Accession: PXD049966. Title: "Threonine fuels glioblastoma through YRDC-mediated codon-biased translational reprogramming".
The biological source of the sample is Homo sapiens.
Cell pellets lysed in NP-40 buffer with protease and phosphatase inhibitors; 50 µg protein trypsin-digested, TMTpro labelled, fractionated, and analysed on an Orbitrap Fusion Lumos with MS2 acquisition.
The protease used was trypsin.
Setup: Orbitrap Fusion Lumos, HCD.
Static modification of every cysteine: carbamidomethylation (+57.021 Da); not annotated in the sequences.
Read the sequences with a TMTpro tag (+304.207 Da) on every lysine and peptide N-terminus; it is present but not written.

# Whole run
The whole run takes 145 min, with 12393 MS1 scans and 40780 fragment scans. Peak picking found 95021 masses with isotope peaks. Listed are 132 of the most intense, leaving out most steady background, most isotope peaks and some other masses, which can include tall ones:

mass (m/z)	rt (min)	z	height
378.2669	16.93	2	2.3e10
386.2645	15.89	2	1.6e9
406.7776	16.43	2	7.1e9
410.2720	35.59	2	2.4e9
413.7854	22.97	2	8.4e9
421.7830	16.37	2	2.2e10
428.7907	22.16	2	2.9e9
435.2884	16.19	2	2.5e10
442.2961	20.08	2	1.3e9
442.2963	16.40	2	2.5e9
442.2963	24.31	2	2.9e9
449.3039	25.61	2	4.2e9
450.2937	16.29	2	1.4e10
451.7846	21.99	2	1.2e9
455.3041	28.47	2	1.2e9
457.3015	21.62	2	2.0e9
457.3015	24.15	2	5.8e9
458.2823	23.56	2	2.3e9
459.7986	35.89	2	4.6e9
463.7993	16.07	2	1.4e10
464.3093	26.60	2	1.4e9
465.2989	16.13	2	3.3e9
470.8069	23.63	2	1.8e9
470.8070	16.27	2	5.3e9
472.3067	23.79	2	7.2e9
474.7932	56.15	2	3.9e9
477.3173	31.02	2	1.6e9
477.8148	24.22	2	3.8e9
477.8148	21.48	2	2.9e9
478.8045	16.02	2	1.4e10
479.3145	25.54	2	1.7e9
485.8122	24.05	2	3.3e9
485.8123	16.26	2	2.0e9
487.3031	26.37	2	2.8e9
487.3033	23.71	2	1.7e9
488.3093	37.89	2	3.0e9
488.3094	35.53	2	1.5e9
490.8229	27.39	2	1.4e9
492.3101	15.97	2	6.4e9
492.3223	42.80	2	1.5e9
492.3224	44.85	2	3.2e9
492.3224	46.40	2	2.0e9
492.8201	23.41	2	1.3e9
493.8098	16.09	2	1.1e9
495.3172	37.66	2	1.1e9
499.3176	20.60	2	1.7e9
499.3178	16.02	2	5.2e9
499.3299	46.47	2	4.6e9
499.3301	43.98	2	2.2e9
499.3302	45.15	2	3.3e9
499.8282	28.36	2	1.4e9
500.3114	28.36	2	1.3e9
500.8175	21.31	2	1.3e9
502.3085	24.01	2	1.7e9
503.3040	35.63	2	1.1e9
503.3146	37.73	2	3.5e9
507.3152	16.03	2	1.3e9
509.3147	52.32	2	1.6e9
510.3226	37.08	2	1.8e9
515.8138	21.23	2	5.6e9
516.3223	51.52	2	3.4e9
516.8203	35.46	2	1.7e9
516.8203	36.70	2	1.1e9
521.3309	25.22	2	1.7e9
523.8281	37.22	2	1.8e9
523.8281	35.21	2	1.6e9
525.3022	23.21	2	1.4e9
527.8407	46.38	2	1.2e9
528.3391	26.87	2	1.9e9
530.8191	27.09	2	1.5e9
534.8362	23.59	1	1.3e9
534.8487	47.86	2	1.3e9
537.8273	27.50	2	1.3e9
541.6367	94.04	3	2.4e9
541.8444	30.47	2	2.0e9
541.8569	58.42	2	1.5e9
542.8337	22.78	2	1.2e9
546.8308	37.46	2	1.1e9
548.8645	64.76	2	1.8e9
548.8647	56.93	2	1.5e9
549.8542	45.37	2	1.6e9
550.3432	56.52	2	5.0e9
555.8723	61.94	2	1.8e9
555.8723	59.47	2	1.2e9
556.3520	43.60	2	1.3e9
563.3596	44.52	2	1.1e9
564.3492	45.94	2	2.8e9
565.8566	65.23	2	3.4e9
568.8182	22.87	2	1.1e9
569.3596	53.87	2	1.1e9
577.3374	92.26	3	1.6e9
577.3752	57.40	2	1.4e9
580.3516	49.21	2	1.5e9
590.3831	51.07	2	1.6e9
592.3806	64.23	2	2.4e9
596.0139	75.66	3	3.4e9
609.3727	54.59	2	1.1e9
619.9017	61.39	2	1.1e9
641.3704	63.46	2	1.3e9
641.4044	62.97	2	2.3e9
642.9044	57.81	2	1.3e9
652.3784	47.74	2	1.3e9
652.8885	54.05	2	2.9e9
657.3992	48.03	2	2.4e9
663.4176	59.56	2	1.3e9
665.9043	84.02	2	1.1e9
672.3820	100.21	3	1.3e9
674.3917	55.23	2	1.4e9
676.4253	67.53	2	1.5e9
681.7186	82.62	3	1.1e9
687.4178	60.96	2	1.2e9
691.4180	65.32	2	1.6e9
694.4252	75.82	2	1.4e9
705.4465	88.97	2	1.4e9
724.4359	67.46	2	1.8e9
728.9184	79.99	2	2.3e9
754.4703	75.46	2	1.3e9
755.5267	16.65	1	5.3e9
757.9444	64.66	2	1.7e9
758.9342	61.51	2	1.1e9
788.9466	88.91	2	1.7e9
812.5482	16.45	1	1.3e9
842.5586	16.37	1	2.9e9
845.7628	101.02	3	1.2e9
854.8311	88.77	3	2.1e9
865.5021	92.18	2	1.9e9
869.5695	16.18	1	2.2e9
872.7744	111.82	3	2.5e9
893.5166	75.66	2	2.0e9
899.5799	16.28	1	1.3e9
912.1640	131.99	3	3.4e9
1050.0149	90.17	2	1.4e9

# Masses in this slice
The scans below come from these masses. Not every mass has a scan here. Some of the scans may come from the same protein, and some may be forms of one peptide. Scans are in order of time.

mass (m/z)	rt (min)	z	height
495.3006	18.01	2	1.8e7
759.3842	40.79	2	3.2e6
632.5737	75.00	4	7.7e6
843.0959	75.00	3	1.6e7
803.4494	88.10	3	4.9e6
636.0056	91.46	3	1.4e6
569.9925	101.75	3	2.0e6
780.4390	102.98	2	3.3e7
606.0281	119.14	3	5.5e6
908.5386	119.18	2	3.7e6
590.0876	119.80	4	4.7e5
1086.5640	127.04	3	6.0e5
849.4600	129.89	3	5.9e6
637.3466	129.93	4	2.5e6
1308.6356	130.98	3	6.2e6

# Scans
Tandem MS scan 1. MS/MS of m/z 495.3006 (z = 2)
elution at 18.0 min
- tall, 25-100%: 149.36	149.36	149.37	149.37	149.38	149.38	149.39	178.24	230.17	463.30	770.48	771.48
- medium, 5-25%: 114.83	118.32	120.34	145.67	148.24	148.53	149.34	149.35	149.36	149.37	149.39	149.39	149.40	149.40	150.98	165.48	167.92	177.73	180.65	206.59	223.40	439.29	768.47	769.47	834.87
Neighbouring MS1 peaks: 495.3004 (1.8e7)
Hits: none found

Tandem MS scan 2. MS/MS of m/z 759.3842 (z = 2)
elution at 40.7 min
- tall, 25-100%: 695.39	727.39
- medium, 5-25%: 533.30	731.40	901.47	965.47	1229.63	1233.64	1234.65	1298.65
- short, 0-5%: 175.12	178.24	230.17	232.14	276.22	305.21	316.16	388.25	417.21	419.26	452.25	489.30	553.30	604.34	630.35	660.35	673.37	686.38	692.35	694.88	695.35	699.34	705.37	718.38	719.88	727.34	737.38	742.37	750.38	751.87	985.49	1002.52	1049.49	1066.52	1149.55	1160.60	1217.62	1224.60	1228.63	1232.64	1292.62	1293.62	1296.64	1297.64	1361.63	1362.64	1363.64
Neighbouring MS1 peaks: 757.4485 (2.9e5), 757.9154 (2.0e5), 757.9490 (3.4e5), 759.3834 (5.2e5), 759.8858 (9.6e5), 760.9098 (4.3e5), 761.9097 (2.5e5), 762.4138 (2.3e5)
Hits: {"M[Oxidation]TPSSM[Oxidation]LTTGR": "90%"}
Source protein: Dual specificity protein phosphatase 12 (DUSP12, Q9UNI6)
Ion assignments: 175.12 [y(1)] | 232.14 [y(2)] | 965.47 [y(9)] | 1066.52 [y(10)] | 452.25 [b(1)] | 553.30 [b(2)] | 737.38 [b(4)] | 316.16 [y(3)-17] | 417.21 [y(4)-17] | 630.35 [y(6)-64] | 901.47 [y(9)-64] | 1002.52 [y(10)-64] | 1049.49 [y(10)-17] | 489.30 [b(2)-64] | 727.39 [precursor-64^2] | 750.38 [precursor-18^2] | 305.21 [cleaved tag]

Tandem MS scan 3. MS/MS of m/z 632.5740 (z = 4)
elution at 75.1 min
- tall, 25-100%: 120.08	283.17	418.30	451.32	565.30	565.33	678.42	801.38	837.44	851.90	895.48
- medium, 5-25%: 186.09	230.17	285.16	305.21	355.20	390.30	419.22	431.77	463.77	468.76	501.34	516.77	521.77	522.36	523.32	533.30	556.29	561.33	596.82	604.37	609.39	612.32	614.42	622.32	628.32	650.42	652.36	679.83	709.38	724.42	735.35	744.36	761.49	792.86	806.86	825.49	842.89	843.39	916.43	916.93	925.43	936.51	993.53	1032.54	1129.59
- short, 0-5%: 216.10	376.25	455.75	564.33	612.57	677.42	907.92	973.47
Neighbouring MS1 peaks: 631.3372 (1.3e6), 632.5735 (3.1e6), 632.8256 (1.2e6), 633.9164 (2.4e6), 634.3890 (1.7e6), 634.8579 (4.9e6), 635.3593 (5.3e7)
Hits: {"IM[Oxidation]LFTNEDNPHGNDSAK": "99%"}
Source protein: X-ray repair cross-complementing protein 6 (XRCC6, P12956)
Ion assignments: 451.32 [y(1)] | 522.36 [y(2)] | 609.39 [y(3)] | 724.42 [y(4)] | 895.48 [y(6)] | 1032.54 [y(7)] | 516.77 [y(7)^2] | 1129.59 [y(8)] | 565.30 [y(8)^2] | 622.32 [y(9)^2] | 679.83 [y(10)^2] | 744.36 [y(11)^2] | 801.38 [y(12)^2] | 851.90 [y(13)^2] | 925.43 [y(14)^2] | 418.30 [b(1)] | 565.33 [b(2)] | 678.42 [b(3)] | 825.49 [b(4)] | 556.29 [y(8)-18^2] | 735.35 [y(11)-18^2] | 792.86 [y(12)-17^2] | 842.89 [y(13)-18^2] | 843.39 [y(13)-17^2] | 916.43 [y(14)-18^2] | 916.93 [y(14)-17^2] | 973.47 [y(15)-17^2] | 501.34 [b(2)-64] | 614.42 [b(3)-64] | 761.49 [b(4)-64] | 390.30 [a(1)] | 650.42 [a(3)] | 628.32 [precursor-17^4] | 216.10 [int(TN)] | 120.08 [imm(F)] | 305.21 [cleaved tag]

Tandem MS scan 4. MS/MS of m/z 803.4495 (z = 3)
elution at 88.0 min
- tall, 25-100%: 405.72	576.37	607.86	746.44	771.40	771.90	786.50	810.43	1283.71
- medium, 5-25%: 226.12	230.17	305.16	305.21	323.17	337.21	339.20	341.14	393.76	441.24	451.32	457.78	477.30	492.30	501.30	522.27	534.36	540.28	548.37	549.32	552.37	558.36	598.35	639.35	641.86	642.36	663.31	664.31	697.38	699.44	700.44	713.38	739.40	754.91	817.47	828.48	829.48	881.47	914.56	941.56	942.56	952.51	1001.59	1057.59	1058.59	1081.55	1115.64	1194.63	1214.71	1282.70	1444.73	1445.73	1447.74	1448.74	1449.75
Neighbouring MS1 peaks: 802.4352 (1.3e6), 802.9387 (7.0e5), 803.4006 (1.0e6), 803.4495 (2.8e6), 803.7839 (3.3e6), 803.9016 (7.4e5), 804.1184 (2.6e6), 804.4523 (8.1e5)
Hits: {"ATVPLQSNVIEAAPDM[Oxidation]K": "99%"}
Source protein: DnaJ homolog subfamily C member 13 (DNAJC13, O75165)
Ion assignments: 451.32 [y(1)] | 598.35 [y(2)] | 713.38 [y(3)] | 810.43 [y(4)] | 405.72 [y(4)^2] | 881.47 [y(5)] | 441.24 [y(5)^2] | 952.51 [y(6)] | 1081.55 [y(7)] | 1194.63 [y(8)] | 477.30 [b(2)] | 576.37 [b(3)] | 786.50 [b(5)] | 914.56 [b(6)] | 1001.59 [b(7)] | 1115.64 [b(8)] | 1214.71 [b(9)] | 534.36 [y(2)-64] | 746.44 [y(4)-64] | 817.47 [y(5)-64] | 558.36 [b(3)-18] | 548.37 [a(3)] | 339.20 [int(PLQ)] | 540.28 [int(PLQSN)] | 639.35 [int(PLQSNV)] | 305.21 [cleaved tag]

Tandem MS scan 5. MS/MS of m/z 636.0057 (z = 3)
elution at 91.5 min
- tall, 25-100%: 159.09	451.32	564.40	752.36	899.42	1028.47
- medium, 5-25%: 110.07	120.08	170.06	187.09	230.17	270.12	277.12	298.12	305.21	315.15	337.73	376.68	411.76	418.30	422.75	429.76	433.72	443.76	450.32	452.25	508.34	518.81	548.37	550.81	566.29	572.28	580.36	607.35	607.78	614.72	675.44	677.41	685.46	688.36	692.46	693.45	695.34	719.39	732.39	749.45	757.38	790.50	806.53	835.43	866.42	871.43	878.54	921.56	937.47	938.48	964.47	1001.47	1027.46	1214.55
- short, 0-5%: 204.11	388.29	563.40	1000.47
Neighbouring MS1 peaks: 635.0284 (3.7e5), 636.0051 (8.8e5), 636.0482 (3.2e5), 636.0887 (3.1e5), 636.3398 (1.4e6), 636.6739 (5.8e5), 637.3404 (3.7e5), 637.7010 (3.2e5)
Hits: {"M[Oxidation]NEGFEWQLK": "99%"}
Source protein: Dual specificity protein phosphatase 12 (DUSP12, Q9UNI6)
Ion assignments: 451.32 [y(1)] | 564.40 [y(2)] | 692.46 [y(3)] | 878.54 [y(4)] | 452.25 [b(1)] | 566.29 [b(2)] | 695.34 [b(3)] | 752.36 [b(4)] | 899.42 [b(5)] | 1028.47 [b(6)] | 1214.55 [b(7)] | 675.44 [y(3)-17] | 688.36 [b(4)-64] | 835.43 [b(5)-64] | 964.47 [b(6)-64] | 871.43 [a(5)] | 1000.47 [a(6)] | 277.12 [int(FE)] | 315.15 [int(WQ)] | 120.08 [imm(F)] | 159.09 [imm(W)] | 305.21 [cleaved tag]

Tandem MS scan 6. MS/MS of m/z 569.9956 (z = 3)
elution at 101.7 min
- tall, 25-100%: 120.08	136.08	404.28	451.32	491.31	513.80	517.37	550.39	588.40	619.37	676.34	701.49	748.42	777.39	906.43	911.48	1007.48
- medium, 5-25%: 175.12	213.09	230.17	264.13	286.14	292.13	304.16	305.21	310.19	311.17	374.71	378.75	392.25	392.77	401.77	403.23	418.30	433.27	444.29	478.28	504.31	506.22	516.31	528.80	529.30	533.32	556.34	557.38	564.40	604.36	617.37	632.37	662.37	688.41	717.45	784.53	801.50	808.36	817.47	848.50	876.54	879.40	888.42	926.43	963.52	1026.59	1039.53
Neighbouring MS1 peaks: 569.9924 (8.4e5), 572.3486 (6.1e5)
Hits: {"VLALTETCLVER": "90%"}
Source protein: DnaJ homolog subfamily C member 13 (DNAJC13, O75165)
Ion assignments: 175.12 [y(1)] | 304.16 [y(2)] | 403.23 [y(3)] | 516.31 [y(4)] | 676.34 [y(5)] | 777.39 [y(6)] | 906.43 [y(7)] | 1007.48 [y(8)] | 404.28 [b(1)] | 517.37 [b(2)] | 588.40 [b(3)] | 701.49 [b(4)] | 888.42 [y(7)-18] | 784.53 [b(5)-18] | 305.21 [cleaved tag]

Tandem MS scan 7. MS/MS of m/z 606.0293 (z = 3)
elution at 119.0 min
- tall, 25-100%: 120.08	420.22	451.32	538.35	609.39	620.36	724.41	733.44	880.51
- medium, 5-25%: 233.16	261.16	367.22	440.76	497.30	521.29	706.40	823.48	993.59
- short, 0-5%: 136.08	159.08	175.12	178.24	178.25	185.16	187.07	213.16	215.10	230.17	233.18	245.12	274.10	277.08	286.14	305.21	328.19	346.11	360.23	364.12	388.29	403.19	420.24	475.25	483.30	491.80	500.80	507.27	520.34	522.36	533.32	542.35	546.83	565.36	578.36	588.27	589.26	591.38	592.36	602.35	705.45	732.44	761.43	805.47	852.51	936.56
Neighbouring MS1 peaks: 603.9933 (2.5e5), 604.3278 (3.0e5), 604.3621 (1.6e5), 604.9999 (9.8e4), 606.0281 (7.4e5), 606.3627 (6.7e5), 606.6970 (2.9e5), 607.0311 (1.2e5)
Hits: {"DSLIFLVDASK": "99%"}
Source protein: X-ray repair cross-complementing protein 6 (XRCC6, P12956)
Ion assignments: 451.32 [y(1)] | 538.35 [y(2)] | 609.39 [y(3)] | 724.41 [y(4)] | 823.48 [y(5)] | 936.56 [y(6)] | 420.24 [b(1)] | 507.27 [b(2)] | 620.36 [b(3)] | 733.44 [b(4)] | 880.51 [b(5)] | 993.59 [b(6)] | 520.34 [y(2)-18] | 591.38 [y(3)-18] | 706.40 [y(4)-18] | 805.47 [y(5)-18] | 602.35 [b(3)-18] | 592.36 [a(3)] | 705.45 [a(4)] | 852.51 [a(5)] | 159.08 [int(AS)] | 185.16 [int(LV-28)] | 187.07 [int(DA)] | 213.16 [int(LV)] | 215.10 [int(VD)] | 233.16 [int(IF-28)] | 261.16 [int(IF)] | 274.10 [int(DAS)] | 286.14 [int(VDA)] | 328.19 [int(LVD)] | 360.23 [int(FLV)] | 475.25 [int(FLVD)] | 120.08 [imm(F)] | 305.21 [cleaved tag]

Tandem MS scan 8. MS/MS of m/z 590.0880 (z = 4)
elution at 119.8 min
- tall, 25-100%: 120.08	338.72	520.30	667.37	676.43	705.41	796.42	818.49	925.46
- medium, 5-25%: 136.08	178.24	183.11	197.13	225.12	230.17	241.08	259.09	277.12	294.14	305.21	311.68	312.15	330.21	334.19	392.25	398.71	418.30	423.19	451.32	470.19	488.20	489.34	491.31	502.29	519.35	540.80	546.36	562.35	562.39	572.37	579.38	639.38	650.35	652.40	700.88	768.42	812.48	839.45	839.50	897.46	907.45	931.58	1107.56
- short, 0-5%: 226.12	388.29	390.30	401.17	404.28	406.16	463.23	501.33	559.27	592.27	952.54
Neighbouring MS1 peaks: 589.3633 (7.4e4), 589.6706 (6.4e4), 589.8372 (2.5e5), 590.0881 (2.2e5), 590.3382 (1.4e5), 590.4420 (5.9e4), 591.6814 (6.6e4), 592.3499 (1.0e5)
Hits: unknown

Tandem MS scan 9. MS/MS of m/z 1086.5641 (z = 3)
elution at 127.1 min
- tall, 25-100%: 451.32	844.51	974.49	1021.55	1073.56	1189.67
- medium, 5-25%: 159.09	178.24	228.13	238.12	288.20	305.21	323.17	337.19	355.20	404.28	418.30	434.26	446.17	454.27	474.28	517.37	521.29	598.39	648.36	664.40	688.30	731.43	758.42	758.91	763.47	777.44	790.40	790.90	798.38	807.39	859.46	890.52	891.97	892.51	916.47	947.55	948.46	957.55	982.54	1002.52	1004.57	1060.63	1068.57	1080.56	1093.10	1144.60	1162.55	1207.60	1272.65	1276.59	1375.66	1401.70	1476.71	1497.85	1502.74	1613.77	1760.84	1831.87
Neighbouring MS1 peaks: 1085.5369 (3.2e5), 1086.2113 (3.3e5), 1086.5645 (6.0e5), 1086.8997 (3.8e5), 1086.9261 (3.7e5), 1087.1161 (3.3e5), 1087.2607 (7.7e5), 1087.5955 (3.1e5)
Hits: {"ESPLLPAATELAFHTVNCSALNAEELR": "99%"}
Source protein: DnaJ homolog subfamily C member 13 (DNAJC13, O75165)
Ion assignments: 288.20 [y(2)] | 1002.52 [y(9)] | 1162.55 [y(10)] | 1276.59 [y(11)] | 1375.66 [y(12)] | 1476.71 [y(13)] | 1613.77 [y(14)] | 807.39 [y(14)^2] | 1760.84 [y(15)] | 1831.87 [y(16)] | 434.26 [b(1)] | 521.29 [b(2)] | 731.43 [b(4)] | 844.51 [b(5)] | 1497.85 [b(12)] | 798.38 [y(14)-18^2] | 982.54 [b(16)-18^2] | 1080.56 [precursor-18^3] | 305.21 [cleaved tag]
Likely interfering peptide: IGTSGGIGLEPGTVVITEQAVDTCFK/3 at m/z 1086.59, with 451.32 [y(1)] | 598.39 [y(2)] | 758.42 [y(3)] | 777.44 [b(6)] | 859.46 [y(4)] | 890.52 [b(7)] | 947.55 [b(8)] | 974.49 [y(5)] | 1060.63 [b(9)] | 1073.56 [y(6)] | 1144.60 [y(7)] | 1189.67 [b(10)] | 1272.65 [y(8)] | 1401.70 [y(9)] | 1502.74 [y(10)]

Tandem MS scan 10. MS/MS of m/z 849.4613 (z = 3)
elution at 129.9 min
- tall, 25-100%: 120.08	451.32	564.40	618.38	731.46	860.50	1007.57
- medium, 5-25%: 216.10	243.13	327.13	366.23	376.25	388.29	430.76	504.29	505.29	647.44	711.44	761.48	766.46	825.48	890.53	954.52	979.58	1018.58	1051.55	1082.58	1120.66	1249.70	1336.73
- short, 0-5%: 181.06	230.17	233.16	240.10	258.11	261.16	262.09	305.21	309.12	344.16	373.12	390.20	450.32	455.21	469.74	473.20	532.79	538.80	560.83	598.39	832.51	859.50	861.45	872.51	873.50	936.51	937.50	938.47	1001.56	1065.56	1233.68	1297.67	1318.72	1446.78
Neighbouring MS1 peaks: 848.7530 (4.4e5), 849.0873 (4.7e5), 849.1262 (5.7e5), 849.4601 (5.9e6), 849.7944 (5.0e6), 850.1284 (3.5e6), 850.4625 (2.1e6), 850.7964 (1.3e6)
Hits: {"AELLEFLESQQENM[Oxidation]IK": "99%"}
Source protein: DnaJ homolog subfamily C member 13 (DNAJC13, O75165)
Ion assignments: 451.32 [y(1)] | 564.40 [y(2)] | 711.44 [y(3)] | 825.48 [y(4)] | 954.52 [y(5)] | 1082.58 [y(6)] | 1297.67 [y(8)] | 376.25 [b(1)] | 505.29 [b(2)] | 618.38 [b(3)] | 731.46 [b(4)] | 860.50 [b(5)] | 1007.57 [b(6)] | 1120.66 [b(7)] | 1249.70 [b(8)] | 1336.73 [b(9)] | 647.44 [y(3)-64] | 761.48 [y(4)-64] | 890.53 [y(5)-64] | 936.51 [y(5)-18] | 937.50 [y(5)-17] | 1018.58 [y(6)-64] | 1065.56 [y(6)-17] | 532.79 [y(6)-18^2] | 1233.68 [y(8)-64] | 1318.72 [b(9)-18] | 1446.78 [b(10)-18] | 832.51 [a(5)] | 979.58 [a(6)] | 216.10 [int(SQ)] | 233.16 [int(FL-28)] | 240.10 [int(QE-18)] | 243.13 [int(EL)] | 258.11 [int(QE)] | 261.16 [int(FL)] | 262.09 [int(NM[Oxidation])] | 344.16 [int(SQQ)] | 390.20 [int(LEF)] | 473.20 [int(ESQQ)] | 120.08 [imm(F)] | 305.21 [cleaved tag]

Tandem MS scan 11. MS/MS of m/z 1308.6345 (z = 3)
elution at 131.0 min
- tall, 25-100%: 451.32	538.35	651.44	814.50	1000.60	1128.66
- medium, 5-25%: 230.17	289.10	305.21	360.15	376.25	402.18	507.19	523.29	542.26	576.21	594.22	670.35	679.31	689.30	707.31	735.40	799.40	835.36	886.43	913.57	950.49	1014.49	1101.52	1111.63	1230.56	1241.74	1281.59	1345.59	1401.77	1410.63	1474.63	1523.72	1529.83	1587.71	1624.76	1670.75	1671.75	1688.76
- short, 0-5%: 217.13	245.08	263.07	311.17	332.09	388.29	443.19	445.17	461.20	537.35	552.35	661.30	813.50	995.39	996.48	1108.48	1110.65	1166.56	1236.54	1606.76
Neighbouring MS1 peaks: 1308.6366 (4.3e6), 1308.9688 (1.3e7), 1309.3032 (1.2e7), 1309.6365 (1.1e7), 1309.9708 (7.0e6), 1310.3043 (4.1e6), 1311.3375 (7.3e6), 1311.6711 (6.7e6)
Hits: {"AM[Oxidation]FESQSEDELTPFDM[Oxidation]SIQCIQSVYISK": "99%"}
Source protein: X-ray repair cross-complementing protein 6 (XRCC6, P12956)
Ion assignments: 451.32 [y(1)] | 538.35 [y(2)] | 651.44 [y(3)] | 814.50 [y(4)] | 913.57 [y(5)] | 1000.60 [y(6)] | 1128.66 [y(7)] | 1241.74 [y(8)] | 1401.77 [y(9)] | 1529.83 [y(10)] | 376.25 [b(1)] | 523.29 [b(2)] | 670.35 [b(3)] | 799.40 [b(4)] | 886.43 [b(5)] | 1014.49 [b(6)] | 1101.52 [b(7)] | 1230.56 [b(8)] | 1345.59 [b(9)] | 1474.63 [b(10)] | 1587.71 [b(11)] | 1688.76 [b(12)] | 1110.65 [y(7)-18] | 1111.63 [y(7)-17] | 735.40 [b(4)-64] | 950.49 [b(6)-64] | 996.48 [b(6)-18] | 1166.56 [b(8)-64] | 1281.59 [b(9)-64] | 1410.63 [b(10)-64] | 1523.72 [b(11)-64] | 1624.76 [b(12)-64] | 1670.75 [b(12)-18] | 245.08 [int(ED)] | 263.07 [int(DM[Oxidation])] | 289.10 [int(QC)] | 360.15 [int(PFD)] | 402.18 [int(IQC)] | 461.20 [int(TPFD)] | 507.19 [int(PFDM[Oxidation])] | 594.22 [int(PFDM[Oxidation]S)] | 707.31 [int(PFDM[Oxidation]SI)] | 305.21 [cleaved tag] | 1671.75 [b(12)-18+i]

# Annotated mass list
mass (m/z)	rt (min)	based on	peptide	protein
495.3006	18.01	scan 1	unassigned	-
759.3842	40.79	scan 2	M[Oxidation]TPSSM[Oxidation]LTTGR	DUSP12
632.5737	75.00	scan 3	IM[Oxidation]LFTNEDNPHGNDSAK	XRCC6
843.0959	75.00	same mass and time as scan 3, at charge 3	IM[Oxidation]LFTNEDNPHGNDSAK	XRCC6
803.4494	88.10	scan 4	ATVPLQSNVIEAAPDM[Oxidation]K	DNAJC13
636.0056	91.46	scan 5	M[Oxidation]NEGFEWQLK	DUSP12
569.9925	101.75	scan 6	VLALTETCLVER	DNAJC13
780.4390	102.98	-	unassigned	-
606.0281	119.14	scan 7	DSLIFLVDASK	XRCC6
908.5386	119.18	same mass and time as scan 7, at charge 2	DSLIFLVDASK	XRCC6
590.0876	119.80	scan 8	unassigned	-
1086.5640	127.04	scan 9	ESPLLPAATELAFHTVNCSALNAEELR	DNAJC13
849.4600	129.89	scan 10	AELLEFLESQQENM[Oxidation]IK	DNAJC13
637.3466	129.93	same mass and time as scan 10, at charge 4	AELLEFLESQQENM[Oxidation]IK	DNAJC13
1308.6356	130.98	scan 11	AM[Oxidation]FESQSEDELTPFDM[Oxidation]SIQCIQSVYISK	XRCC6

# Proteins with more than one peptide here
- Scans 2 and 5: 2 peptides of Dual specificity protein phosphatase 12 (DUSP12, Q9UNI6). These scans cover residues 154-163 and 251-261 of its 340 residues.
- Scans 3, 7 and 11: 3 peptides of X-ray repair cross-complementing protein 6 (XRCC6, P12956). These scans cover residues 36-74 and 166-182 of its 609 residues.
- Scans 4, 6, 9 and 10: 4 peptides of DnaJ homolog subfamily C member 13 (DNAJC13, O75165). These scans cover residues 254-265, 953-969, 1415-1441 and 1650-1665 of its 2243 residues.